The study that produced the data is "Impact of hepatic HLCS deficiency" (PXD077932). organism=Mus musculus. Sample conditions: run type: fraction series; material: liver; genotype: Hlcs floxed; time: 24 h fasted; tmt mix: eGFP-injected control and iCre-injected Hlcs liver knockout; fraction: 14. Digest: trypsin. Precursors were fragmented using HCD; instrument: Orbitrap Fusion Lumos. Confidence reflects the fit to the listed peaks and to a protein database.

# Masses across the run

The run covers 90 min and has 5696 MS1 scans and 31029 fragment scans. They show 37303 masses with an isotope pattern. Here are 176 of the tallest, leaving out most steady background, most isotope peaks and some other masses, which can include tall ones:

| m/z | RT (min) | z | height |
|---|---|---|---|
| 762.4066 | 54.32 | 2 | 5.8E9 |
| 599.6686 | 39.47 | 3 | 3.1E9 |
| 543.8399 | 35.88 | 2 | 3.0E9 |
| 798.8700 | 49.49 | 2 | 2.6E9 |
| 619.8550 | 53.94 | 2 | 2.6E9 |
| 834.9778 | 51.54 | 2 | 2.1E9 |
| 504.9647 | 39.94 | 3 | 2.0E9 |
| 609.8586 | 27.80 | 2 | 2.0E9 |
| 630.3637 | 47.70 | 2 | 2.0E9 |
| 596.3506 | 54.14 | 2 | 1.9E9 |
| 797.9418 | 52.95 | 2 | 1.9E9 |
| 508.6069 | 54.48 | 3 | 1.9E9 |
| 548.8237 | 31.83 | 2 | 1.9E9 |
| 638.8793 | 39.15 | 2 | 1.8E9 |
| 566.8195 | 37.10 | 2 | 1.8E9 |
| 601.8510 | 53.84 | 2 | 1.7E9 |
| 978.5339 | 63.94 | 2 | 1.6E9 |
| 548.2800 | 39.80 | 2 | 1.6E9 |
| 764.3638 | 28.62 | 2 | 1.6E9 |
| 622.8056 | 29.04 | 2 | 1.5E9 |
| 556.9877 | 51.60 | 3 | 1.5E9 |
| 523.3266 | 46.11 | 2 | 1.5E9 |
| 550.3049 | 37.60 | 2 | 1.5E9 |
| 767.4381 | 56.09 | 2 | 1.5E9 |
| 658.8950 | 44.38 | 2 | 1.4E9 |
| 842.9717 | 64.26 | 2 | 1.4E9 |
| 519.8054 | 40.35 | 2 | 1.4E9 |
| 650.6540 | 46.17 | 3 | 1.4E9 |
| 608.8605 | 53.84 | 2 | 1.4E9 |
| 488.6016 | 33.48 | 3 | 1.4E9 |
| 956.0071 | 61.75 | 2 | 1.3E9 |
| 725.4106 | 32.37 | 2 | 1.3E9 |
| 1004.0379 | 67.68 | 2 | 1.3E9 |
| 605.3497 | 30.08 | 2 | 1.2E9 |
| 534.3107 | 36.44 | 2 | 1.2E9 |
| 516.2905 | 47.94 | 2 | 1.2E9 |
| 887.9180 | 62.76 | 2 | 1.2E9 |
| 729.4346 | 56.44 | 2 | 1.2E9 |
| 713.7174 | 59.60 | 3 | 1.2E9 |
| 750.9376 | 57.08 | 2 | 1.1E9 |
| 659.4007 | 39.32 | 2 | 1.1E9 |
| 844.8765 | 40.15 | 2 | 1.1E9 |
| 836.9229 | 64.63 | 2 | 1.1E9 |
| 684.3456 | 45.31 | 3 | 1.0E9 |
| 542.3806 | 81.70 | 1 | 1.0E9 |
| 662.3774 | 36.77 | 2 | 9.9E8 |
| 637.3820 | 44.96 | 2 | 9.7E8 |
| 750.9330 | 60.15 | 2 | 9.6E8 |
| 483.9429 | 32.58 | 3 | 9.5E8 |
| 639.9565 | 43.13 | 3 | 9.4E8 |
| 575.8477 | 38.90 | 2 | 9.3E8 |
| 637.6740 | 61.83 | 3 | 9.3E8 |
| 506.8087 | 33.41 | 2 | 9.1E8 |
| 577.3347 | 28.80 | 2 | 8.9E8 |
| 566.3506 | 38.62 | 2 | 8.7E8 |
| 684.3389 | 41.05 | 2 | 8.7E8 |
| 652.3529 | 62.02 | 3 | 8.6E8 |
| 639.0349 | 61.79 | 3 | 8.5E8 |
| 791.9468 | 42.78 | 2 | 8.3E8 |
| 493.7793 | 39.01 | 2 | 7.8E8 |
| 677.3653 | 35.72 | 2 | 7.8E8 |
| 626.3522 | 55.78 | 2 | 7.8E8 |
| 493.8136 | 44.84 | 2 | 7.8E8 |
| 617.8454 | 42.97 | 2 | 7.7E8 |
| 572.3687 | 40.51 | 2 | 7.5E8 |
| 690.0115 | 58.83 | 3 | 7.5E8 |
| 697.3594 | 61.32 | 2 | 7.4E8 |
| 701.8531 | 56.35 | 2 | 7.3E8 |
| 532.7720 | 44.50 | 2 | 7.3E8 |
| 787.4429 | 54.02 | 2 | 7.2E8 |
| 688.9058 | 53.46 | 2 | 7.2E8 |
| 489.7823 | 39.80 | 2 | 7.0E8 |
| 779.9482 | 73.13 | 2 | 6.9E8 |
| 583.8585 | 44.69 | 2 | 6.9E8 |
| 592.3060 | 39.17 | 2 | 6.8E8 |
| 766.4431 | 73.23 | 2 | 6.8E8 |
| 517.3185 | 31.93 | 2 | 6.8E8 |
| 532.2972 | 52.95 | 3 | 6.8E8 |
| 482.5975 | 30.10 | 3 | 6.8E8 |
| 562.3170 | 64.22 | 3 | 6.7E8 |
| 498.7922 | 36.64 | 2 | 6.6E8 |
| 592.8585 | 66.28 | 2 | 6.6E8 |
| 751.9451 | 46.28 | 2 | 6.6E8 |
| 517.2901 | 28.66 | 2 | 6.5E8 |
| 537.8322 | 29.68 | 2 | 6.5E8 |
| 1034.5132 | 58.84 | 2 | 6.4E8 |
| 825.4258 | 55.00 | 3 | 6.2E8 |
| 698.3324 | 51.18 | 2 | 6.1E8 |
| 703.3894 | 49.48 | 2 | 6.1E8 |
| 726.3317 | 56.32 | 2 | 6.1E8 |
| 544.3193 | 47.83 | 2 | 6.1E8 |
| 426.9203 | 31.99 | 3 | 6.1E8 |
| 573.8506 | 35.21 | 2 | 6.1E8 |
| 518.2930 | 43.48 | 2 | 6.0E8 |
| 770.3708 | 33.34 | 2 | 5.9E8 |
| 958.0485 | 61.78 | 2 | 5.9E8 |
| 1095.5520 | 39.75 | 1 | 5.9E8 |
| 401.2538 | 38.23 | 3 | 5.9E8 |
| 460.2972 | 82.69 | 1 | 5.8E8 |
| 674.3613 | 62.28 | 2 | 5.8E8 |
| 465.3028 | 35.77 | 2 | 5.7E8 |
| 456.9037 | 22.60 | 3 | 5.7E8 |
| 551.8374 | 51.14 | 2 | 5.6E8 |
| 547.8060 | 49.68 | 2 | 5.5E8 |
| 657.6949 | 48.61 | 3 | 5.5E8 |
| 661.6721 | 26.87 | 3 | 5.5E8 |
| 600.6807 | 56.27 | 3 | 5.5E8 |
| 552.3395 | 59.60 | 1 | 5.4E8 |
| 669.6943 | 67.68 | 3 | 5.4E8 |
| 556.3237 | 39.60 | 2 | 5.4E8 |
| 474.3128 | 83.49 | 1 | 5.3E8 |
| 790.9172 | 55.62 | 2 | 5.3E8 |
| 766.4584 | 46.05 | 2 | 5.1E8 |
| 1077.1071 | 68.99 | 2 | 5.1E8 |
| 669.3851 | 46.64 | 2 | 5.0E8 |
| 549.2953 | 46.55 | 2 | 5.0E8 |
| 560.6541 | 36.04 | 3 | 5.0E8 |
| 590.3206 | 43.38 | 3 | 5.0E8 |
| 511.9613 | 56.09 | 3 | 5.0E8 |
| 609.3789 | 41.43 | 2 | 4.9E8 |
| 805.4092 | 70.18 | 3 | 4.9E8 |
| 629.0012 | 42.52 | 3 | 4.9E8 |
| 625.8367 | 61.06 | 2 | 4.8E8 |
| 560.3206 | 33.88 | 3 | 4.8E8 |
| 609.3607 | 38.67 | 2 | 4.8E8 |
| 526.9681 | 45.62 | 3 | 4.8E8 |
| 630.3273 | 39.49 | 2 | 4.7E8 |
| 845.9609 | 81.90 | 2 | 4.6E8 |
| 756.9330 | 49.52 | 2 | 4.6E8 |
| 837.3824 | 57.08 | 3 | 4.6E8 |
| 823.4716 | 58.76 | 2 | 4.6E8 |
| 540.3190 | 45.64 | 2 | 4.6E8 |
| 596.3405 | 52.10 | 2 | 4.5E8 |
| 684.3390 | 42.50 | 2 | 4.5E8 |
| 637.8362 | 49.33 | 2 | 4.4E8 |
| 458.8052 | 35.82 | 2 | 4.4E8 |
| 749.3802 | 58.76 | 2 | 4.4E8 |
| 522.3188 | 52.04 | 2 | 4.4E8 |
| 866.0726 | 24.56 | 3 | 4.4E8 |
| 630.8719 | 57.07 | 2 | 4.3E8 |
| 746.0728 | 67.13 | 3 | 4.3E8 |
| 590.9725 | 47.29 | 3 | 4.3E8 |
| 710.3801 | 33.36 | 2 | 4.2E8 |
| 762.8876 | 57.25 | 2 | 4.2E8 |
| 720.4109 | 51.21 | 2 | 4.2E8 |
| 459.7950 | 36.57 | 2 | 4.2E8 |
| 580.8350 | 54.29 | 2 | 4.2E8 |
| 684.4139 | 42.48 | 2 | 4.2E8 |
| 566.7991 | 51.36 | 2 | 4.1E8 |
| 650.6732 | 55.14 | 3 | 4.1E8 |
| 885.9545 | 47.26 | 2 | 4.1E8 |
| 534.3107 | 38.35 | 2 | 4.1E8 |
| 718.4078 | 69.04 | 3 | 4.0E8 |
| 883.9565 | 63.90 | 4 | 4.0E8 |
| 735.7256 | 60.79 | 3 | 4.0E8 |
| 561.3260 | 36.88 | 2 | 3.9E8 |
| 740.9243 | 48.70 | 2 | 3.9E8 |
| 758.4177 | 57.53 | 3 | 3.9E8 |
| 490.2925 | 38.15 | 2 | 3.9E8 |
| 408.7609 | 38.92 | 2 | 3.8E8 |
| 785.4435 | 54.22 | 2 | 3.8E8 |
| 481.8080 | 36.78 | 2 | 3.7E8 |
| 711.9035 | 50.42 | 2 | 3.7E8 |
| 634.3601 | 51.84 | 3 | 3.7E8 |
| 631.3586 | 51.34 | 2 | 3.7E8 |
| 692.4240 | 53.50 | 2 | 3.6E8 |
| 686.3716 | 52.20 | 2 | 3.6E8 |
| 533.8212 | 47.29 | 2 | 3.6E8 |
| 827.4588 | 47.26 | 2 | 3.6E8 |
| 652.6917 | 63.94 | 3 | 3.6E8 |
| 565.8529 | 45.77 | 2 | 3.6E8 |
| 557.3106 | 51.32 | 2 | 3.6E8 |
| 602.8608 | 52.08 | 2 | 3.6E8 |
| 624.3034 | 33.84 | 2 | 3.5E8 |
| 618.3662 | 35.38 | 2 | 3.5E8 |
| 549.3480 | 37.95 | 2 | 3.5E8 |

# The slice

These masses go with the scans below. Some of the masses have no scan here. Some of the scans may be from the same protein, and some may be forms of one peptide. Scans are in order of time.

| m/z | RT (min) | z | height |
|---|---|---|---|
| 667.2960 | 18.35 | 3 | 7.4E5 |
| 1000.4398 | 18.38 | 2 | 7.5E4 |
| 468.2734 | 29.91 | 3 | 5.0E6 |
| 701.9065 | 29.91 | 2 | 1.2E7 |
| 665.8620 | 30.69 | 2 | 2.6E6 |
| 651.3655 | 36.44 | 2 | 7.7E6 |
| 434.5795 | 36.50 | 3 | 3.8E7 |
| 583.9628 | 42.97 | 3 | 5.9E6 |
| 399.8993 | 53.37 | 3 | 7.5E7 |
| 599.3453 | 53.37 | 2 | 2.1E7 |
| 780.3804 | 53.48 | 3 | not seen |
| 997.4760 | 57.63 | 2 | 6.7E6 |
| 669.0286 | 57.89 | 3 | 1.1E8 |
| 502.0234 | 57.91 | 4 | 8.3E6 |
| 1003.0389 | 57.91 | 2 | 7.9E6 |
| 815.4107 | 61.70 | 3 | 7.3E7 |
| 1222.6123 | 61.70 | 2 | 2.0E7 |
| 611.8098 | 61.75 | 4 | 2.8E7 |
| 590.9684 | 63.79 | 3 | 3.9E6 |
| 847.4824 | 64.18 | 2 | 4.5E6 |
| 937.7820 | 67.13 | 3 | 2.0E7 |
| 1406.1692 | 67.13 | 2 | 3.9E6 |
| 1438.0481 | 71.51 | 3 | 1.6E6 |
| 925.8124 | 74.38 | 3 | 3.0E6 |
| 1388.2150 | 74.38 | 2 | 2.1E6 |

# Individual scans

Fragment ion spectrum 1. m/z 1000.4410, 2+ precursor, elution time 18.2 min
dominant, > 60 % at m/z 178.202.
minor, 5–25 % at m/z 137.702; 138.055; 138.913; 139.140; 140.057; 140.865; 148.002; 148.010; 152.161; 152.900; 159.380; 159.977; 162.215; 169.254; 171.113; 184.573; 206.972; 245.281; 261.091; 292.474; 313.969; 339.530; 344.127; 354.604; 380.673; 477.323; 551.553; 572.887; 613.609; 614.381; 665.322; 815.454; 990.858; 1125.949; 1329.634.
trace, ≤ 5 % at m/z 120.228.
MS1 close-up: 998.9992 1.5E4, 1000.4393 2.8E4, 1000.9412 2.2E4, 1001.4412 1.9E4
Interpretation: (ac)-AM(ox)TGSTPC(cam)SSM(ox)SNHTK(tmt)
Estimated confidence: fairly high, 90%
Assignments: 1329.634 is y10-CH4SO; 261.091 is b2; 614.381 is y3; 344.127 is b3-H2O; 815.454 is y5; 477.323 is y2

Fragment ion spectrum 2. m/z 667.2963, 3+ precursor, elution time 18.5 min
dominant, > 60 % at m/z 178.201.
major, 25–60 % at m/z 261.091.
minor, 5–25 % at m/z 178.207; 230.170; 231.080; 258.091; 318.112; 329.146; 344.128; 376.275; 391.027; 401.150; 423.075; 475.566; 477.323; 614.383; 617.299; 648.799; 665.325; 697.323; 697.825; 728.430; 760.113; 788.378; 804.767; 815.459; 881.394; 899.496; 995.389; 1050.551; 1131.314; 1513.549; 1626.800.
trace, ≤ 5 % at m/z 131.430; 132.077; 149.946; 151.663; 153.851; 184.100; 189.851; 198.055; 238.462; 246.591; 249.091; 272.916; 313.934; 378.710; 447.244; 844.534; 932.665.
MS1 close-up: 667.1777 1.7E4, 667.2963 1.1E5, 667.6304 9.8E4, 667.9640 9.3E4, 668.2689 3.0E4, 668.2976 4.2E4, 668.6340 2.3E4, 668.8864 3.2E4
Same neutral mass as scan 1, in a different charge state and at about the same time. Recurring here: scan 1's b2, y2, y3 and y5.
Interpretation: (ac)-AM(ox)TGSTPC(cam)SSM(ox)SNHTK(tmt)
Estimated confidence: high, 99%
Assignments: 261.091 is b2; 477.323 is y2; 614.383 is y3; 697.825 is y10^2+ isotope; 665.325 is y10-CH4SO^2+; 815.459 is y5; 344.128 is b3-H2O; 401.150 is b4-H2O; 376.275 is y1; 697.323 is y10^2+; 230.170 is cleaved tag; 648.799 is y9^2+; 728.430 is y4

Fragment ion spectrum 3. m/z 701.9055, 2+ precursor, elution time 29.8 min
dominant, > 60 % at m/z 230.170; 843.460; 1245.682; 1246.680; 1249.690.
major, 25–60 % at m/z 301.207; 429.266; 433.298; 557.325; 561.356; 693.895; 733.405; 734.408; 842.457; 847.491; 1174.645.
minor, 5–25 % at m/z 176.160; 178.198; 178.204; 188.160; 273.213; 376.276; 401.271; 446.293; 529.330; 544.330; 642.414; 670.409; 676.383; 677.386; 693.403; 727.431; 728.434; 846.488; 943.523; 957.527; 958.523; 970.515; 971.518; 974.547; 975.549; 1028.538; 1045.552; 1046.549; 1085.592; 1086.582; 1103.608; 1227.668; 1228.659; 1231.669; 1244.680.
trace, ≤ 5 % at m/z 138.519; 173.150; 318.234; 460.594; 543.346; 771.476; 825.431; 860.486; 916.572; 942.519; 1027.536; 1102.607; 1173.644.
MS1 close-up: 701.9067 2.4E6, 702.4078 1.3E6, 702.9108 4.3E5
Interpretation: (tmt)-AQQLGDQGK(tmt)
Estimated confidence: high, 99%
Assignments: 230.170 is cleaved tag; 561.356 is y3; 557.325 is b3; 842.457 is b6; 301.207 is b1; 733.405 is y5; 429.266 is b2; 433.298 is y2; 846.488 is y6; 376.276 is y1; 273.213 is a1; 670.409 is b4; 529.330 is a3; 544.330 is y3-NH3; 401.271 is a2; 642.414 is a4; 957.527 is y7-NH3; 676.383 is y4; 974.547 is y7; 970.515 is b7; 727.431 is b5; 1102.607 is y8; 1027.536 is b8; 825.431 is b6-NH3; 543.346 is y3-H2O; 942.519 is a7

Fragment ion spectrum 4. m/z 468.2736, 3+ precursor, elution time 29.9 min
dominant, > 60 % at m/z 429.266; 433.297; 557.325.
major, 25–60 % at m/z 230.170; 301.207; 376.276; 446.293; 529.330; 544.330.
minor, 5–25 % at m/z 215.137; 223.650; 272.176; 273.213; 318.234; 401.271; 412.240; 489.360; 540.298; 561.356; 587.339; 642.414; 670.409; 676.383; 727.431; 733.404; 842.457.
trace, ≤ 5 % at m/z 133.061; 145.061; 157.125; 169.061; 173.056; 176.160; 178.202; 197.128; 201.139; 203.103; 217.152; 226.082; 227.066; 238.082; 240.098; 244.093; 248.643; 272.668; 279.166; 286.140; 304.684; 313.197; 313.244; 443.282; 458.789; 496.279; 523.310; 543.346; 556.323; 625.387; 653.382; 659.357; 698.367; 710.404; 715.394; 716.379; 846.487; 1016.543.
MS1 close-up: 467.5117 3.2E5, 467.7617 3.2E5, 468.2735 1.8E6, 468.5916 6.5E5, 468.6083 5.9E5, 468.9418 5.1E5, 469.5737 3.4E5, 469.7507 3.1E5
The same neutral mass as scan 3, at another charge and at about the same time. The peaks in common include that scan's b5, b6, y1, y2, y3, y4, y5 and y6.
Interpretation: (tmt)-AQQLGDQGK(tmt)
Estimated confidence: high, 99%
Assignments: 557.325 is b3; 433.297 is y2; 429.266 is b2; 376.276 is y1; 544.330 is y3-NH3; 529.330 is a3; 230.170 is cleaved tag; 301.207 is b1; 733.404 is y5; 561.356 is y3; 670.409 is b4; 676.383 is y4; 842.457 is b6; 401.271 is a2; 727.431 is b5; 642.414 is a4; 273.213 is a1; 540.298 is b3-NH3; 412.240 is b2-NH3; 715.394 is y5-H2O; 173.056 is internal-GD; 272.668 is y3-NH3^2+; 716.379 is y5-NH3; 710.404 is b5-NH3; 217.152 is y2^2+; 244.093 is internal-DQ; 543.346 is y3-H2O; 145.061 is internal-GD-CO; 653.382 is b4-NH3; 846.487 is y6; 286.140 is internal-LGD; 659.357 is y4-NH3

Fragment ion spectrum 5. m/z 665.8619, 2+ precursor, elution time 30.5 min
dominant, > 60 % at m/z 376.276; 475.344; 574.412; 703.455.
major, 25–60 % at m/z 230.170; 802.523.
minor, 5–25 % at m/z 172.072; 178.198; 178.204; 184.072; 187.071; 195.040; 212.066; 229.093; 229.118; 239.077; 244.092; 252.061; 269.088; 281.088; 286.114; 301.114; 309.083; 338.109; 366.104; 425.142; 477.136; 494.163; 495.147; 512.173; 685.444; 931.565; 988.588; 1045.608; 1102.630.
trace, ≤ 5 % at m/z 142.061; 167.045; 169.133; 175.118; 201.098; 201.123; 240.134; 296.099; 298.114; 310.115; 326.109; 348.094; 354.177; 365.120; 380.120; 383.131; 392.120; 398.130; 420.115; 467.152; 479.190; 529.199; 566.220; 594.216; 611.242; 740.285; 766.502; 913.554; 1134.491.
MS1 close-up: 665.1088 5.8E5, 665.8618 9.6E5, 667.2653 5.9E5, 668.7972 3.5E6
Interpretation: NNGGGEVEVVK(tmt)
Estimated confidence: high, 99%
Assignments: 703.455 is y4; 376.276 is y1; 475.344 is y2; 574.412 is y3; 802.523 is y5; 230.170 is cleaved tag; 229.093 is b2; 212.066 is b2-NH3; 685.444 is y4-H2O; 1045.608 is y8; 1102.630 is y9; 269.088 is b3-NH3; 187.071 is internal-GE; 988.588 is y7; 931.565 is y6; 229.118 is internal-EV; 286.114 is b3; 244.092 is internal-GGE; 301.114 is internal-GGGE; 512.173 is b6-NH3; 172.072 is internal-NG; 383.131 is b5-NH3; 326.109 is b4-NH3; 913.554 is y6-H2O; 201.123 is internal-EV-CO; 740.285 is b8-NH3; 611.242 is b7-NH3; 201.098 is a2; 529.199 is b6

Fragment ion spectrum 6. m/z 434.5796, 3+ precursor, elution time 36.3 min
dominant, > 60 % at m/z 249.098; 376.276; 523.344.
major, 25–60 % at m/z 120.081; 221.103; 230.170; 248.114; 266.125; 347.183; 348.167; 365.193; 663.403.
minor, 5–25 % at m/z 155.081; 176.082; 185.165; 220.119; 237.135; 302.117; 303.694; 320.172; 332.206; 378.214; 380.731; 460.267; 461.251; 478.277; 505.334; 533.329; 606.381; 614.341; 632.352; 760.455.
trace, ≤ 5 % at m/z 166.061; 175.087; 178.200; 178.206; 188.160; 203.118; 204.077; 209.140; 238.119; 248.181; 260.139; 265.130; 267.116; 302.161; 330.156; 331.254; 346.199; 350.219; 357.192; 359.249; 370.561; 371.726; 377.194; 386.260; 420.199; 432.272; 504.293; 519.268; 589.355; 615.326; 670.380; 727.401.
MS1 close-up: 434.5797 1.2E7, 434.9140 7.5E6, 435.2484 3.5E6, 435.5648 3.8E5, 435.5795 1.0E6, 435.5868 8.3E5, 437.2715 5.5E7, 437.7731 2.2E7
Interpretation: QHVIPGM(ox)FK(tmt)
Estimated confidence: high, 99%
Assignments: 376.276 is y1; 523.344 is y2; 249.098 is b2-NH3; 365.193 is b3; 348.167 is b3-NH3; 248.114 is b2-H2O; 120.081 is immonium F; 230.170 is cleaved tag; 266.125 is b2; 347.183 is b3-H2O; 663.403 is y4-CH4SO; 460.267 is b4-H2O; 461.251 is b4-NH3; 478.277 is b4; 760.455 is y5-CH4SO; 155.081 is internal-PG; 606.381 is y3-CH4SO; 632.352 is b6; 614.341 is b6-H2O; 505.334 is y2-H2O; 302.117 is internal-PGM(ox); 237.135 is internal-HV; 615.326 is b6-NH3; 727.401 is y4; 209.140 is internal-HV-CO; 350.219 is internal-HVI; 359.249 is y1-NH3; 670.380 is y3

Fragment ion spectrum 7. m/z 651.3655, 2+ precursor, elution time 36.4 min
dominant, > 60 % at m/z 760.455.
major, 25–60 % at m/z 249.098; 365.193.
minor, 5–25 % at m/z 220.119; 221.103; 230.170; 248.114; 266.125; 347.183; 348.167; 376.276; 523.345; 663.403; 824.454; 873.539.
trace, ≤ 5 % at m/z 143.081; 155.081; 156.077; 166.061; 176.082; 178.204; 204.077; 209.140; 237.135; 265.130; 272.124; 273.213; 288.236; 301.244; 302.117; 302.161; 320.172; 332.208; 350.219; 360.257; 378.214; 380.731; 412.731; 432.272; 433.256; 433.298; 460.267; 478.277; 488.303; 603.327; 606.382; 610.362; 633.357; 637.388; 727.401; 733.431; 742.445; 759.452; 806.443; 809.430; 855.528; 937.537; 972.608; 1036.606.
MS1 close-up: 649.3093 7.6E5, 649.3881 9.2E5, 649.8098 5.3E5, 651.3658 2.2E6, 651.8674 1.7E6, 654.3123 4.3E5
The same neutral mass as scan 6, at another charge and at about the same time. Shared peaks include scan 6's b2, b3, b4, y1, y2 and y4.
Interpretation: QHVIPGM(ox)FK(tmt)
Estimated confidence: high, 98%
Assignments: 760.455 is y5-CH4SO; 249.098 is b2-NH3; 365.193 is b3; 824.454 is y5; 348.167 is b3-NH3; 266.125 is b2; 248.114 is b2-H2O; 873.539 is y6-CH4SO; 347.183 is b3-H2O; 376.276 is y1; 230.170 is cleaved tag; 663.403 is y4-CH4SO; 523.345 is y2; 606.382 is y3-CH4SO; 972.608 is y7-CH4SO; 460.267 is b4-H2O; 937.537 is y6; 727.401 is y4; 237.135 is internal-HV; 412.731 is y5^2+; 209.140 is internal-HV-CO; 1036.606 is y7; 350.219 is internal-HVI; 380.731 is y5-CH4SO^2+; 478.277 is b4; 302.117 is internal-PGM(ox); 155.081 is internal-PG

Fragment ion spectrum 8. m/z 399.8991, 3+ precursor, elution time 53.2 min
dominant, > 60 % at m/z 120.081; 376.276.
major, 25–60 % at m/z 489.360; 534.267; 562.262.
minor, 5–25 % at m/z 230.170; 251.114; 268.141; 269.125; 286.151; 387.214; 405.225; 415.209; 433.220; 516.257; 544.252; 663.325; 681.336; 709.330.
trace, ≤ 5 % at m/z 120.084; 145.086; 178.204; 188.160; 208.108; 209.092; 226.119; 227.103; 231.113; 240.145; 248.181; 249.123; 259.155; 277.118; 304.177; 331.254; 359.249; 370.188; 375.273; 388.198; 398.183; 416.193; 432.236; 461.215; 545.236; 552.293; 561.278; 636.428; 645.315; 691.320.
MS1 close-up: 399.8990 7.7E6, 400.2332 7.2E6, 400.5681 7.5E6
Interpretation: ERFEFLK(tmt)
Estimated confidence: high, 99%
Assignments: 376.276 is y1; 120.081 is immonium F; 562.262 is b4; 534.267 is a4; 489.360 is y2; 681.336 is a5; 269.125 is b2-NH3; 286.151 is b2; 230.170 is cleaved tag; 268.141 is b2-H2O; 405.225 is a3; 433.220 is b3; 709.330 is b5; 544.252 is b4-H2O; 415.209 is b3-H2O; 416.193 is b3-NH3; 359.249 is y1-NH3; 277.118 is internal-FE; 249.123 is internal-FE-CO; 636.428 is y3; 691.320 is b5-H2O; 208.108 is b3-H2O^2+; 545.236 is b4-NH3; 304.177 is internal-RF

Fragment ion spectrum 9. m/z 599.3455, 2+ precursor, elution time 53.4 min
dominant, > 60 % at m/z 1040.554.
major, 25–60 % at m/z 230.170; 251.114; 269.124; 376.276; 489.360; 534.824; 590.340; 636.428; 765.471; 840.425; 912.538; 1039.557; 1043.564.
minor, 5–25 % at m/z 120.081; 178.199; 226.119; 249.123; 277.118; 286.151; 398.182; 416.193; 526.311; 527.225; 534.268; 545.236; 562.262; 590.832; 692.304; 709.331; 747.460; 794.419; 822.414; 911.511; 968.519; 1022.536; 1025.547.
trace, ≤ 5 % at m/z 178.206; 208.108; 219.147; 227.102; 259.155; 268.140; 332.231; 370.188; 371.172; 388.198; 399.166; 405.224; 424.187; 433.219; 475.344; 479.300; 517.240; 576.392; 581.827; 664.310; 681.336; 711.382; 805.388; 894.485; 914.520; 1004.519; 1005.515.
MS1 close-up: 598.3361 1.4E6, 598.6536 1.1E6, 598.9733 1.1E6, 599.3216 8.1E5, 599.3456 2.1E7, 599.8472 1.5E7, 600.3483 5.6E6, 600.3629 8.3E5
The same neutral mass as scan 8, in a different charge state and at about the same time. The peaks in common include scan 8's b2, b3, b4, b5, y1, y2 and y3.
Interpretation: ERFEFLK(tmt)
Estimated confidence: high, 99%
Assignments: 376.276 is y1; 636.428 is y3; 912.538 is y5; 489.360 is y2; 269.124 is b2-NH3; 534.824 is y6^2+; 765.471 is y4; 230.170 is cleaved tag; 590.340 is precursor-H2O^2+; 562.262 is b4; 120.081 is immonium F; 286.151 is b2; 526.311 is y6-NH3^2+; 277.118 is internal-FE; 822.414 is b6; 794.419 is a6; 416.193 is b3-NH3; 545.236 is b4-NH3; 534.268 is a4; 747.460 is y4-H2O; 709.331 is b5; 590.832 is precursor-NH3^2+; 249.123 is internal-FE-CO; 692.304 is b5-NH3; 681.336 is a5; 433.219 is b3; 424.187 is internal-FEF; 268.140 is b2-H2O; 405.224 is a3; 805.388 is b6-NH3

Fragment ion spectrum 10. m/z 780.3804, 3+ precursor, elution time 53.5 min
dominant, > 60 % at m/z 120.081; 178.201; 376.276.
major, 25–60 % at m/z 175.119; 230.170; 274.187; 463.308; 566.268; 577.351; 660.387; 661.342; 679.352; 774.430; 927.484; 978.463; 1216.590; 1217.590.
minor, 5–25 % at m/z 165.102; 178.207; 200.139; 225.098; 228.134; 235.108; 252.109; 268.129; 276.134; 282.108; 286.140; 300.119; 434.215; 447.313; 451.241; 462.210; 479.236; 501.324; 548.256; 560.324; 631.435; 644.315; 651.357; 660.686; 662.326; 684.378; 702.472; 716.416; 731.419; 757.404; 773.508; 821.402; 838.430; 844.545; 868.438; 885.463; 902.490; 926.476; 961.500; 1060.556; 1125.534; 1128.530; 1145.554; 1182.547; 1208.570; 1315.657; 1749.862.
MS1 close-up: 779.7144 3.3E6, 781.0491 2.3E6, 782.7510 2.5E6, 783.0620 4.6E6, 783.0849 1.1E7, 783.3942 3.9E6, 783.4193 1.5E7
Interpretation: NLNHSLPSDFTFQNM(ox)NSK(tmt)
Estimated confidence: high, 99%
Assignments: 120.081 is immonium F; 376.276 is y1; 230.170 is cleaved tag; 774.430 is y5-CH4SO; 679.352 is b6; 577.351 is y3; 661.342 is b6-H2O; 463.308 is y2; 660.387 is y4-CH4SO; 566.268 is b5; 978.463 is b9; 1208.570 is b11-H2O; 548.256 is b5-H2O; 560.324 is y3-NH3; 838.430 is y5; 902.490 is y6-CH4SO; 451.241 is a4; 479.236 is b4; 252.109 is internal-NH; 300.119 is internal-PSD; 651.357 is a6; 228.134 is b2; 276.134 is internal-FQ; 225.098 is internal-HS; 200.139 is a2; 1125.534 is b10; 821.402 is y5-NH3; 662.326 is b6-NH3; 462.210 is b4-NH3; 282.108 is internal-PSD-H2O

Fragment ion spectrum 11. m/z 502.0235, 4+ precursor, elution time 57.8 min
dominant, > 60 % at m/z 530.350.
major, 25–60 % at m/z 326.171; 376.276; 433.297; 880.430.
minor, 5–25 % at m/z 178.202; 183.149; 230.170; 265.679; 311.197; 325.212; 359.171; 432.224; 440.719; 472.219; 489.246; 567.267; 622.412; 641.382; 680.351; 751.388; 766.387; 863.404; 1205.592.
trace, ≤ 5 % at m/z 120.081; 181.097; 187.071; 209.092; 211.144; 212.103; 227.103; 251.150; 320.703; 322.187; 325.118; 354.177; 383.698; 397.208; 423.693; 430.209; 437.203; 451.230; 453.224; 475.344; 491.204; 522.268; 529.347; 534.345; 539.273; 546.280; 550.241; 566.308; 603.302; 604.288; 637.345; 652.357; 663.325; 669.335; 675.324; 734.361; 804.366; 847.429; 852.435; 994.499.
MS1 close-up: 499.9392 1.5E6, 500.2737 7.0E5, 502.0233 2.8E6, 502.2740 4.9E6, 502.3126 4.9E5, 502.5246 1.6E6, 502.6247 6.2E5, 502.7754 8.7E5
Interpretation: NPFAHLAEPLDAAQPGK(tmt)
Estimated confidence: high, 99%
Assignments: 530.350 is y3; 433.297 is y2; 326.171 is internal-PLD; 880.430 is b8; 376.276 is y1; 265.679 is y3^2+; 751.388 is b7; 641.382 is y4-NH3; 863.404 is b8-NH3; 489.246 is b9^2+; 230.170 is cleaved tag; 680.351 is b6; 567.267 is b5; 183.149 is internal-PL-CO; 359.171 is b3; 440.719 is b8^2+; 1205.592 is b11; 209.092 is internal-EP-H2O; 211.144 is internal-PL; 734.361 is b7-NH3; 397.208 is internal-PLDA; 227.103 is internal-EP; 539.273 is a5; 120.081 is immonium F; 322.187 is internal-AHL; 637.345 is internal-PFAHLA; 566.308 is internal-PFAHL; 652.357 is a6; 852.435 is a8; 663.325 is b6-NH3; 550.241 is b5-NH3; 453.224 is internal-PFAH; 451.230 is internal-HLAE; 212.103 is b2; 603.302 is b11^2+; 354.177 is internal-AQPG; 187.071 is internal-DA; 251.150 is internal-HL; 430.209 is b4

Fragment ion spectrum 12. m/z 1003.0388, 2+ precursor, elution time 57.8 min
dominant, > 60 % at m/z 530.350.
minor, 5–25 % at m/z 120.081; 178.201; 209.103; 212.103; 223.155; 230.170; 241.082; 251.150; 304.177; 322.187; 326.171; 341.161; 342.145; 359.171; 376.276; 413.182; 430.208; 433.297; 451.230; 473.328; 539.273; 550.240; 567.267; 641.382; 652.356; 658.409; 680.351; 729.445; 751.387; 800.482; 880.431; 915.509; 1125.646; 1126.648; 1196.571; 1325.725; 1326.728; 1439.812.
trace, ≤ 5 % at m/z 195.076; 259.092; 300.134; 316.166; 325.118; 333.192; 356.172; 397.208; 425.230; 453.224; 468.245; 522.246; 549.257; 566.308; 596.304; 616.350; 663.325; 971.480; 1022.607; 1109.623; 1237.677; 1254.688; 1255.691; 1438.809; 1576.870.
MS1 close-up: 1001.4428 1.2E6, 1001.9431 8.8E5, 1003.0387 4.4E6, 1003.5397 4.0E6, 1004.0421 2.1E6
Same neutral mass as scan 11, in a different charge state and at about the same time. Shared peaks include that scan's b4, b5, b6, b7, b8, y1, y2 and y3.
Interpretation: NPFAHLAEPLDAAQPGK(tmt)
Estimated confidence: high, 99%
Assignments: 530.350 is y3; 1126.648 is y9 isotope; 1125.646 is y9; 230.170 is cleaved tag; 376.276 is y1; 800.482 is y6; 567.267 is b5; 359.171 is b3; 342.145 is b3-NH3; 641.382 is y4-NH3; 680.351 is b6; 539.273 is a5; 430.208 is b4; 413.182 is b4-NH3; 251.150 is internal-HL; 322.187 is internal-AHL; 658.409 is y4; 341.161 is b3-H2O; 326.171 is internal-PLD; 751.387 is b7; 120.081 is immonium F; 550.240 is b5-NH3; 729.445 is y5; 652.356 is a6; 915.509 is y7; 209.103 is internal-AH; 223.155 is internal-HL-CO; 212.103 is b2; 1325.725 is y11; 880.431 is b8; 451.230 is internal-HLAE; 433.297 is y2; 356.172 is internal-FAH; 1255.691 is y10 isotope; 397.208 is internal-PLDA; 453.224 is internal-PFAH; 468.245 is internal-PLDAA; 1254.688 is y10; 663.325 is b6-NH3; 316.166 is internal-PFA; 195.076 is b2-NH3; 596.304 is internal-PLDAAQ; 549.257 is b5-H2O; 1438.809 is y12; 566.308 is internal-PFAHL

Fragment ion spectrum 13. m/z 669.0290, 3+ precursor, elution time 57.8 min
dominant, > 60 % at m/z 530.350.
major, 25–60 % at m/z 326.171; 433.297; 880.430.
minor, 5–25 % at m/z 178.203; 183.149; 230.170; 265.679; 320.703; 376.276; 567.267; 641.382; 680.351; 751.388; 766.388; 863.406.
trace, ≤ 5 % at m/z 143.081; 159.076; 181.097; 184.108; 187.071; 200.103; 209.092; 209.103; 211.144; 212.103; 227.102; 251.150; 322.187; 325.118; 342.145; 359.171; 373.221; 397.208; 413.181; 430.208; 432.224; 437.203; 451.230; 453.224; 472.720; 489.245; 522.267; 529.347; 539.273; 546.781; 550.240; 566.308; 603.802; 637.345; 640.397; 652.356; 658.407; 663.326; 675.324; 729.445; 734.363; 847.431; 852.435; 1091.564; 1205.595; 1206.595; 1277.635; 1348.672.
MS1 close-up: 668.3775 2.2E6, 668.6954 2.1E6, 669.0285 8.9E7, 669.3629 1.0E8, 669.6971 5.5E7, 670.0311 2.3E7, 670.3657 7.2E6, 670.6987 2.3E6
Same neutral mass as scan 11, at another charge and at about the same time. Recurring here: that scan's b7, b8, b9^2+, b11, y1, y2, y3 and y3^2+.
Interpretation: NPFAHLAEPLDAAQPGK(tmt)
Estimated confidence: high, 99%
Assignments: 530.350 is y3; 433.297 is y2; 326.171 is internal-PLD; 880.430 is b8; 376.276 is y1; 265.679 is y3^2+; 641.382 is y4-NH3; 751.388 is b7; 230.170 is cleaved tag; 680.351 is b6; 567.267 is b5; 183.149 is internal-PL-CO; 863.406 is b8-NH3; 652.356 is a6; 539.273 is a5; 322.187 is internal-AHL; 451.230 is internal-HLAE; 489.245 is b9^2+; 209.092 is internal-EP-H2O; 397.208 is internal-PLDA; 187.071 is internal-DA; 211.144 is internal-PL; 359.171 is b3; 227.102 is internal-EP; 852.435 is a8; 637.345 is internal-PFAHLA; 566.308 is internal-PFAHL; 453.224 is internal-PFAH; 251.150 is internal-HL; 212.103 is b2; 1205.595 is b11; 550.240 is b5-NH3; 200.103 is internal-AQ; 658.407 is y4; 729.445 is y5; 640.397 is y4-H2O; 159.076 is internal-DA-CO; 430.208 is b4; 342.145 is b3-NH3; 734.363 is b7-NH3; 413.181 is b4-NH3; 184.108 is a2; 663.326 is b6-NH3; 143.081 is internal-AA; 209.103 is internal-AH

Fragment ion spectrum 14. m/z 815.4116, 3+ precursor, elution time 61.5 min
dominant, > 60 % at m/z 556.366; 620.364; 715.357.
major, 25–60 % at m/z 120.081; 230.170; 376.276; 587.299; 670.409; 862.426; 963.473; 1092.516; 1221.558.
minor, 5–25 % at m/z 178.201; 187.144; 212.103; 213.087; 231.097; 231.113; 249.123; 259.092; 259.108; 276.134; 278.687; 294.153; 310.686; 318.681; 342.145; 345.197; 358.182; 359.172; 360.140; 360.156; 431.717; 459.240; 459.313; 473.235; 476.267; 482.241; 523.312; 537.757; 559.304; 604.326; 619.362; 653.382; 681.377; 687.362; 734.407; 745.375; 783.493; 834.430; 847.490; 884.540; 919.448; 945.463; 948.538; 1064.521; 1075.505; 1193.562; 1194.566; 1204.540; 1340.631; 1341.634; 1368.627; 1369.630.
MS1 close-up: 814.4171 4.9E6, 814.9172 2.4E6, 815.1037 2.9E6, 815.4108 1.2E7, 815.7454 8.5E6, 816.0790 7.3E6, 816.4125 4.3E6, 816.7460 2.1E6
Interpretation: (tmt)-DGGQQFTEEFQTLNPM(ox)K(tmt)
Estimated confidence: high, 99%
Assignments: 556.366 is y3-CH4SO; 715.357 is b5; 620.364 is y3; 862.426 is b6; 1221.558 is b9; 120.081 is immonium F; 376.276 is y1; 587.299 is b4; 670.409 is y4-CH4SO; 1092.516 is b8; 963.473 is b7; 230.170 is cleaved tag; 734.407 is y4; 310.686 is y3^2+; 459.240 is b3; 459.313 is y2-CH4SO; 687.362 is a5; 1369.630 is b10 isotope; 834.430 is a6; 1368.627 is b10; 231.113 is internal-FT-H2O; 559.304 is a4; 945.463 is b7-H2O; 1194.566 is a9 isotope; 884.540 is y6-CH4SO; 783.493 is y5-CH4SO; 212.103 is internal-NP; 1193.562 is a9; 231.097 is internal-TE; 523.312 is y2; 1064.521 is a8; 276.134 is internal-QF; 259.092 is internal-EE; 213.087 is internal-TE-H2O; 345.197 is b1; 360.140 is internal-TEE; 1341.634 is a10 isotope; 847.490 is y5; 278.687 is y3-CH4SO^2+; 948.538 is y6; 249.123 is internal-FT; 1340.631 is a10; 1204.540 is b9-NH3

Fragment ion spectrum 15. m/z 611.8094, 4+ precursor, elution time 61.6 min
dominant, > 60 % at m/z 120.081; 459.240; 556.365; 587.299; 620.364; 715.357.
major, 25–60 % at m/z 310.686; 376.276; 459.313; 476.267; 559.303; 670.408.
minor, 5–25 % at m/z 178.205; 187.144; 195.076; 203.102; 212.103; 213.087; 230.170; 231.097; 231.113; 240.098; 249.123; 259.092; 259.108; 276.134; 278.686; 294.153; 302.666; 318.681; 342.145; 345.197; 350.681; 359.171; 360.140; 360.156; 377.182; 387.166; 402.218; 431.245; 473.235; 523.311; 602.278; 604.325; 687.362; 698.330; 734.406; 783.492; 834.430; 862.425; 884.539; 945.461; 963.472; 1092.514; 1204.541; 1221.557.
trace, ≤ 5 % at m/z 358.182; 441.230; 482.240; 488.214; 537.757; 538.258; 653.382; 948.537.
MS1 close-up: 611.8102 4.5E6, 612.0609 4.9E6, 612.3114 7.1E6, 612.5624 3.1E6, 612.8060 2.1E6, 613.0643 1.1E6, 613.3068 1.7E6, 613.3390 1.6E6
The same neutral mass as scan 14, in a different charge state and at about the same time. The peaks in common include scan 14's b8, b9, y1, y2, y3, y3^2+, y4 and y6.
Interpretation: (tmt)-DGGQQFTEEFQTLNPM(ox)K(tmt)
Estimated confidence: high, 99%
Assignments: 715.357 is b5; 556.365 is y3-CH4SO; 587.299 is b4; 120.081 is immonium F; 620.364 is y3; 459.240 is b3; 310.686 is y3^2+; 376.276 is y1; 670.408 is y4-CH4SO; 459.313 is y2-CH4SO; 559.303 is a4; 862.425 is b6; 687.362 is a5; 734.406 is y4; 230.170 is cleaved tag; 523.311 is y2; 231.113 is internal-FT-H2O; 1221.557 is b9; 276.134 is internal-QF; 231.097 is internal-TE; 359.171 is internal-QFT-H2O; 402.218 is b2; 278.686 is y3-CH4SO^2+; 360.140 is internal-TEE; 212.103 is internal-NP; 1092.514 is b8; 834.430 is a6; 884.539 is y6-CH4SO; 259.092 is internal-EE; 213.087 is internal-TE-H2O; 249.123 is internal-FT; 345.197 is b1; 698.330 is b5-NH3; 963.472 is b7; 783.492 is y5-CH4SO; 431.245 is a3; 377.182 is internal-QFT; 203.102 is internal-TE-CO; 945.461 is b7-H2O; 1204.541 is b9-NH3; 441.230 is b3-H2O; 948.537 is y6

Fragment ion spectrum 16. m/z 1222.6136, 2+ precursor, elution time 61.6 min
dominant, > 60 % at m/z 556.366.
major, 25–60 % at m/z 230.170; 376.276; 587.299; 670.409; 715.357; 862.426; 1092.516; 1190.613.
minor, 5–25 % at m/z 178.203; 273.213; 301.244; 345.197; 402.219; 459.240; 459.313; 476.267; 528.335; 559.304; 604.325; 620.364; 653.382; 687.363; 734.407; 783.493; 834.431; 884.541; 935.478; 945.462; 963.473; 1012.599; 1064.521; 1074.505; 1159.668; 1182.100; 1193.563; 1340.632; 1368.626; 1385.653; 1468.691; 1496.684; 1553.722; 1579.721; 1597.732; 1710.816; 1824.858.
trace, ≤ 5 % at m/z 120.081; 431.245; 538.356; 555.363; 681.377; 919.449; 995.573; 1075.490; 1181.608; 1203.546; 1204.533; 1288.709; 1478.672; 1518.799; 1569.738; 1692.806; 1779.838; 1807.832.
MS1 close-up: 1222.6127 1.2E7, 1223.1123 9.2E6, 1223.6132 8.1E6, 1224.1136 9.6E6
The same neutral mass as scan 14, at another charge and at about the same time. Recurring here: that scan's b5, b6, b7, b8, b10, y1, y3 and y4.
Interpretation: (tmt)-DGGQQFTEEFQTLNPM(ox)K(tmt)
Estimated confidence: high, 99%
Assignments: 556.366 is y3-CH4SO; 715.357 is b5; 230.170 is cleaved tag; 1092.516 is b8; 862.426 is b6; 670.409 is y4-CH4SO; 376.276 is y1; 587.299 is b4; 1190.613 is precursor-CH4SO^2+; 620.364 is y3; 1368.626 is b10; 963.473 is b7; 834.431 is a6; 345.197 is b1; 1496.684 is b11; 687.363 is a5; 559.304 is a4; 1824.858 is b14; 884.541 is y6-CH4SO; 1340.632 is a10; 1064.521 is a8; 1597.732 is b12; 459.240 is b3; 1579.721 is b12-H2O; 783.493 is y5-CH4SO; 1159.668 is y8-CH4SO; 459.313 is y2-CH4SO; 945.462 is b7-H2O; 1074.505 is b8-H2O; 734.407 is y4; 935.478 is a7; 1710.816 is b13; 1012.599 is y7-CH4SO; 402.219 is b2; 1468.691 is a11; 1288.709 is y9-CH4SO; 1692.806 is b13-H2O; 1204.533 is b9-NH3; 120.081 is immonium F; 1518.799 is y11-CH4SO; 1203.546 is b9-H2O; 1075.490 is b8-NH3; 1807.832 is b14-NH3; 1569.738 is a12; 431.245 is a3; 1478.672 is b11-H2O

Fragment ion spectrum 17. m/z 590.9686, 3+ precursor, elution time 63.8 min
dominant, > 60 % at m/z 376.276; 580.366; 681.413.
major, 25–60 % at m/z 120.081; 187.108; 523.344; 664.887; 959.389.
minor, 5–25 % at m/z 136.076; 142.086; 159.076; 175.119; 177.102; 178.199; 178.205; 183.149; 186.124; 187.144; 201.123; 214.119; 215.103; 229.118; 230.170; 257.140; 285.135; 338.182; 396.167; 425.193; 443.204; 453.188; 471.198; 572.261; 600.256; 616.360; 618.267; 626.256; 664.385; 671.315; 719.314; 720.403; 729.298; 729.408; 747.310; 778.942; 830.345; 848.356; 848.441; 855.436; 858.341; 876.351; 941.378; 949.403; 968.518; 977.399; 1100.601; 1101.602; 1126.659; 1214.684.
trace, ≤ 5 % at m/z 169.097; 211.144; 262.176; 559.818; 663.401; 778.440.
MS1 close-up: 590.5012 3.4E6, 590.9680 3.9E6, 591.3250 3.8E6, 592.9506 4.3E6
Interpretation: EGFHFEETLTGFK(tmt)
Estimated confidence: high, 99%
Assignments: 376.276 is y1; 580.366 is y3; 681.413 is y4; 523.344 is y2; 120.081 is immonium F; 959.389 is b8-H2O; 230.170 is cleaved tag; 453.188 is b4-H2O; 876.351 is b7; 729.298 is b6-H2O; 747.310 is b6; 618.267 is b5; 471.198 is b4; 977.399 is b8; 664.385 is y4-NH3; 600.256 is b5-H2O; 858.341 is b7-H2O; 285.135 is internal-FH; 443.204 is a4; 848.356 is a7; 257.140 is internal-FH-CO; 719.314 is a6; 949.403 is a8; 159.076 is a2; 663.401 is y4-H2O; 262.176 is y2^2+

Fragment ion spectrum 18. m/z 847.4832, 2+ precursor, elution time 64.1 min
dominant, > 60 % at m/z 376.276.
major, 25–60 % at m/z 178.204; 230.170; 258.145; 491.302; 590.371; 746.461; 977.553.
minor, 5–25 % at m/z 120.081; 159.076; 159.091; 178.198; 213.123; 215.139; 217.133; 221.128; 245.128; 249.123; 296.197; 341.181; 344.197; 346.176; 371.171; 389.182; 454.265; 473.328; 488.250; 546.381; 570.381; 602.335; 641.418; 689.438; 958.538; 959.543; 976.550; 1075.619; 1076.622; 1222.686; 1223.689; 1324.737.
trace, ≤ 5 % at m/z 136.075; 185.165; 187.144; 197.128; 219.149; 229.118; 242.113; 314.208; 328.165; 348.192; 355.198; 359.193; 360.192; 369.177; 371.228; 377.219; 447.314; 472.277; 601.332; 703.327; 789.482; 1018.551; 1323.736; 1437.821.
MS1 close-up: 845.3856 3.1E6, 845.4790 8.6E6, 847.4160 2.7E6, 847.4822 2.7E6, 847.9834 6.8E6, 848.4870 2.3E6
Interpretation: SAVITFVETGVVDK(tmt)
Estimated confidence: high, 99%
Assignments: 376.276 is y1; 230.170 is cleaved tag; 258.145 is b3; 590.371 is y3; 491.302 is y2; 746.461 is y5; 976.550 is y7; 159.076 is b2; 1075.619 is y8; 120.081 is immonium F; 689.438 is y4; 221.128 is internal-TF-CO; 215.139 is internal-IT; 249.123 is internal-TF; 296.197 is internal-VIT-H2O; 958.538 is y7-H2O; 1222.686 is y9; 454.265 is b5-H2O; 229.118 is internal-VE; 348.192 is internal-TFV; 1323.736 is y10; 314.208 is internal-VIT; 472.277 is b5; 187.144 is internal-IT-CO; 371.228 is b4; 197.128 is internal-IT-H2O; 601.332 is b6-H2O

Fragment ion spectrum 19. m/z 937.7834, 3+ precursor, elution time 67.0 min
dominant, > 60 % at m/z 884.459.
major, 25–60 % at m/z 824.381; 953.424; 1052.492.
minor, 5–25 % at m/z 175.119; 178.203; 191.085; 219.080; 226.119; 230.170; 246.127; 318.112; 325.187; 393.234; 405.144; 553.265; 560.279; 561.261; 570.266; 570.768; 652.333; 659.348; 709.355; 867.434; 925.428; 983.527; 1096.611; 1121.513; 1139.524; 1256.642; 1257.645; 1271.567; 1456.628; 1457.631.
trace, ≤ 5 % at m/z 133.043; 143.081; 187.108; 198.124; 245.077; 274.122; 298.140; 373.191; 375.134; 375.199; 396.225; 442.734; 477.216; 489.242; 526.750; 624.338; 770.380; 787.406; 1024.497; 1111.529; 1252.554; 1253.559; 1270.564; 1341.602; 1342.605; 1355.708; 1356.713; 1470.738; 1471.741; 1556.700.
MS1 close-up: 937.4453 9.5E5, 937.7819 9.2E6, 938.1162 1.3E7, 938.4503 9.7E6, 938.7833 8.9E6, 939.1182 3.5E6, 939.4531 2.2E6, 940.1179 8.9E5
Interpretation: (tmt)-YC(cam)VGDEVSMADVC(cam)LVPQVANAER
Estimated confidence: high, 99%
Assignments: 884.459 is y8; 953.424 is b6; 824.381 is b5; 1052.492 is b7; 1121.513 is b8-H2O; 1139.524 is b8; 1457.631 is b11 isotope; 983.527 is y9; 1257.645 is y11 isotope; 226.119 is internal-PQ; 652.333 is b3; 1256.642 is y11; 553.265 is b2; 1456.628 is b11; 1096.611 is y10; 175.119 is y1; 246.127 is internal-C(cam)L-CO; 325.187 is internal-VPQ; 709.355 is b4; 659.348 is y6; 560.279 is y5; 405.144 is internal-SMAD; 219.080 is internal-SM; 867.434 is y8-NH3; 191.085 is internal-SM-CO; 318.112 is internal-MAD; 393.234 is b1; 1271.567 is b9 isotope; 230.170 is cleaved tag; 925.428 is a6; 1356.713 is y12 isotope; 133.043 is immonium C(cam); 489.242 is y4; 787.406 is y7; 274.122 is internal-C(cam)L; 1024.497 is a7; 396.225 is internal-PQVA; 1471.741 is y13 isotope; 1342.605 is b10 isotope; 1270.564 is b9; 624.338 is a3; 1341.602 is b10; 373.191 is internal-VC(cam)L; 187.108 is internal-VS; 1355.708 is y12; 1253.559 is b9-H2O isotope; 1252.554 is b9-H2O; 245.077 is internal-DE; 442.734 is y8^2+; 375.199 is y3; 770.380 is y7-NH3; 1111.529 is a8; 198.124 is internal-PQ-CO; 1470.738 is y13; 375.134 is internal-DVC(cam)

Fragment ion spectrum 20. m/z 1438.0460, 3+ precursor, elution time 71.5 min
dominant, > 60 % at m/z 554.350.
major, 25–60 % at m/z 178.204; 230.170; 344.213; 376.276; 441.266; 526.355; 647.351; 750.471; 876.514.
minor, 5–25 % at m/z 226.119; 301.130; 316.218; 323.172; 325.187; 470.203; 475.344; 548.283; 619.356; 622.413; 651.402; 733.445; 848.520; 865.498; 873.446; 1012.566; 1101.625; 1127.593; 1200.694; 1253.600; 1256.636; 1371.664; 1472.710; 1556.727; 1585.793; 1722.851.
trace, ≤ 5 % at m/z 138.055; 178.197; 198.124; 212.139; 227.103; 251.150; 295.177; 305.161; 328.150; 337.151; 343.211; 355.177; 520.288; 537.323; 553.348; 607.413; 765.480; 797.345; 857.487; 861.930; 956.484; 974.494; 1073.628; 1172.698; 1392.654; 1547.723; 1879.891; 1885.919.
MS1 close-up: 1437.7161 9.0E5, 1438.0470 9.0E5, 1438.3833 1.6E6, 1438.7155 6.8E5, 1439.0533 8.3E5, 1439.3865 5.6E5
Interpretation: unknown

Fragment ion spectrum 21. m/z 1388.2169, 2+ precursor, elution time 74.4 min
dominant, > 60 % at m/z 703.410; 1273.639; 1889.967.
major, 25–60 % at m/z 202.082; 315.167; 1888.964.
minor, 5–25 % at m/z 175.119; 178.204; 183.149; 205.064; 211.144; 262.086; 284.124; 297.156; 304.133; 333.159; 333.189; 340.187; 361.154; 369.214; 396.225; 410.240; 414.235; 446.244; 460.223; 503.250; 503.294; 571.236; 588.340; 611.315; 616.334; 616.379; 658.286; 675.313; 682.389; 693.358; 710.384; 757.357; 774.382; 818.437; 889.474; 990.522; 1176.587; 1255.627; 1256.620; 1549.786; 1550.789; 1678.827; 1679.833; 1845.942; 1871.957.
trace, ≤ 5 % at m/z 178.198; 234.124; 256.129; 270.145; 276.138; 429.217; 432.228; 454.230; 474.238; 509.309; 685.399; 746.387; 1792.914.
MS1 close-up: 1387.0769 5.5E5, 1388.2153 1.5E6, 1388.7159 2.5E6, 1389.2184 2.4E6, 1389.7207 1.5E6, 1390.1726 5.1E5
Interpretation: SNLVGM(ox)GVIPLEYLPGETADSLGLTGR
Estimated confidence: high, 99%
Assignments: 703.410 is y7; 1889.967 is y18 isotope; 1273.639 is y13; 1888.964 is y18; 202.082 is b2; 315.167 is b3; 1550.789 is y15 isotope; 990.522 is y10; 1549.786 is y15; 361.154 is internal-VGM(ox)G; 503.294 is y5; 205.064 is internal-GM(ox); 340.187 is internal-PLE; 304.133 is internal-VGM(ox); 262.086 is internal-GM(ox)G; 503.250 is internal-PLEY; 1679.833 is y16 isotope; 710.384 is b8-CH4SO; 571.236 is internal-PGETAD; 1256.620 is y13-NH3; 183.149 is internal-IP-CO; 675.313 is b7; 889.474 is y9; 774.382 is b8; 818.437 is y8; 211.144 is internal-IP; 616.379 is y6; 616.334 is internal-PLEYL; 175.119 is y1; 396.225 is b4-H2O; 333.189 is y3; 297.156 is b3-H2O; 1176.587 is y12; 414.235 is b4; 1678.827 is y16; 757.357 is b8-NH3; 284.124 is internal-PGE; 658.286 is b7-NH3; 1255.627 is y13-H2O; 611.315 is b7-CH4SO; 685.399 is y7-H2O; 746.387 is a8; 454.230 is b5-NH3

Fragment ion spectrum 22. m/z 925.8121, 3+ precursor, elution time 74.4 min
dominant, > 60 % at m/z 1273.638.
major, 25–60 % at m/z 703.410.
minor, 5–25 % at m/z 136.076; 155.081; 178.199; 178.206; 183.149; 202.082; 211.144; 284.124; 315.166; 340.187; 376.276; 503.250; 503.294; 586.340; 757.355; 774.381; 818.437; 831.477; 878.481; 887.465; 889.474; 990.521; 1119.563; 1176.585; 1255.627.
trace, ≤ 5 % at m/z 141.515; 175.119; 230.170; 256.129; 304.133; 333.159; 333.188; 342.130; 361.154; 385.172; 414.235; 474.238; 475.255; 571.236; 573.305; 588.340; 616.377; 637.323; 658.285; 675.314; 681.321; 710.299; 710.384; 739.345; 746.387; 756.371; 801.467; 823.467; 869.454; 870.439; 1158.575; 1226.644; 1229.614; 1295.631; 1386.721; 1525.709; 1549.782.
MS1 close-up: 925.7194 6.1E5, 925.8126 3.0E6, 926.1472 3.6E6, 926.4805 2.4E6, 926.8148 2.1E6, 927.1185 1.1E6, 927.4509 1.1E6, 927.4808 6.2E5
Same neutral mass as scan 21, in a different charge state and at about the same time. Shared peaks include scan 21's y6, y7, y8, y9, y10, y12, y13 and y15.
Interpretation: SNLVGM(ox)GVIPLEYLPGETADSLGLTGR
Estimated confidence: high, 99%
Assignments: 1273.638 is y13; 703.410 is y7; 1176.585 is y12; 990.521 is y10; 136.076 is immonium Y; 340.187 is internal-PLE; 818.437 is y8; 889.474 is y9; 503.294 is y5; 202.082 is b2; 774.381 is b8; 183.149 is internal-IP-CO; 887.465 is b9; 315.166 is b3; 211.144 is internal-IP; 1255.627 is y13-H2O; 503.250 is internal-PLEY; 1119.563 is y11; 284.124 is internal-PGE; 155.081 is internal-PG; 757.355 is b8-NH3; 637.323 is y13^2+; 616.377 is y6; 571.236 is internal-PGETAD; 1386.721 is y14; 333.188 is y3; 175.119 is y1; 823.467 is b9-CH4SO; 361.154 is internal-VGM(ox)G; 870.439 is b9-NH3; 1226.644 is b12; 746.387 is a8; 869.454 is b9-H2O; 1158.575 is y12-H2O; 756.371 is b8-H2O; 1549.782 is y15; 385.172 is internal-PGET; 675.314 is b7; 710.384 is b8-CH4SO; 414.235 is b4; 658.285 is b7-NH3; 304.133 is internal-VGM(ox)

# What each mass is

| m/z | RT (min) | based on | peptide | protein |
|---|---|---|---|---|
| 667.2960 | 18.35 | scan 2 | (ac)-AM(ox)TGSTPC(cam)SSM(ox)SNHTK(tmt) | Stk38 |
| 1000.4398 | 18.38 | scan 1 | (ac)-AM(ox)TGSTPC(cam)SSM(ox)SNHTK(tmt) | Stk38 |
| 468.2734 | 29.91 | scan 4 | (tmt)-AQQLGDQGK(tmt) | Pgm2 |
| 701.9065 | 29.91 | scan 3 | (tmt)-AQQLGDQGK(tmt) | Pgm2 |
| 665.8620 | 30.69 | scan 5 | NNGGGEVEVVK(tmt) | Nmi |
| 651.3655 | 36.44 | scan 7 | QHVIPGM(ox)FK(tmt) | Aco1 |
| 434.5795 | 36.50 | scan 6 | QHVIPGM(ox)FK(tmt) | Aco1 |
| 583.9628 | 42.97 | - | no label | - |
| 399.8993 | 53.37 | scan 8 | ERFEFLK(tmt) | Aco1 |
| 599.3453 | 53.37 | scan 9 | ERFEFLK(tmt) | Aco1 |
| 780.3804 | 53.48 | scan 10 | NLNHSLPSDFTFQNM(ox)NSK(tmt) | Stk38 |
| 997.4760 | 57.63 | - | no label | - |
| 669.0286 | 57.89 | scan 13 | NPFAHLAEPLDAAQPGK(tmt) | Aco1 |
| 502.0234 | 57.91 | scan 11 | NPFAHLAEPLDAAQPGK(tmt) | Aco1 |
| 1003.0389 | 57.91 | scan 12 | NPFAHLAEPLDAAQPGK(tmt) | Aco1 |
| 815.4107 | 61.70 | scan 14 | (tmt)-DGGQQFTEEFQTLNPM(ox)K(tmt) | Gstz1 |
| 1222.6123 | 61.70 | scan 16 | (tmt)-DGGQQFTEEFQTLNPM(ox)K(tmt) | Gstz1 |
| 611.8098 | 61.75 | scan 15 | (tmt)-DGGQQFTEEFQTLNPM(ox)K(tmt) | Gstz1 |
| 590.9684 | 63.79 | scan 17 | EGFHFEETLTGFK(tmt) | Pgm2 |
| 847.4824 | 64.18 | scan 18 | SAVITFVETGVVDK(tmt) | Nmi |
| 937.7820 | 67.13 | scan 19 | (tmt)-YC(cam)VGDEVSMADVC(cam)LVPQVANAER | Gstz1 |
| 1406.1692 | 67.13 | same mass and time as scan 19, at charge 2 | (tmt)-YC(cam)VGDEVSMADVC(cam)LVPQVANAER | Gstz1 |
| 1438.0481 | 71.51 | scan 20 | no label | - |
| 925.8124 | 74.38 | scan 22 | SNLVGM(ox)GVIPLEYLPGETADSLGLTGR | Aco1 |
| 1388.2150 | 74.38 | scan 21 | SNLVGM(ox)GVIPLEYLPGETADSLGLTGR | Aco1 |

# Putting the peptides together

- Scans 1, 2 and 10: 2 peptides of Serine/threonine-protein kinase 38 (Stk38, Q91VJ4). These scans cover residues 2-17 and 248-265 of its 465 residues.
- Scans 3, 4 and 17: 2 peptides of Phosphopentomutase (Pgm2, Q7TSV4). These scans cover residues 399-411 and 417-425 of its 620 residues.
- Scans 5 and 18: 2 peptides of N-myc-interactor (Nmi, O35309). These scans cover residues 203-216 and 285-295 of its 314 residues.
- Scans 6, 7, 8, 9, 11, 12, 13, 21 and 22: 4 peptides of Cytoplasmic aconitate hydratase (Aco1, P28271). These scans cover residues 3-19, 152-158, 602-610 and 806-832 of its 889 residues.
- Scans 14, 15, 16 and 19: 2 peptides of Maleylacetoacetate isomerase (Gstz1, Q9WVL0). These scans cover residues 41-57 and 153-175 of its 216 residues.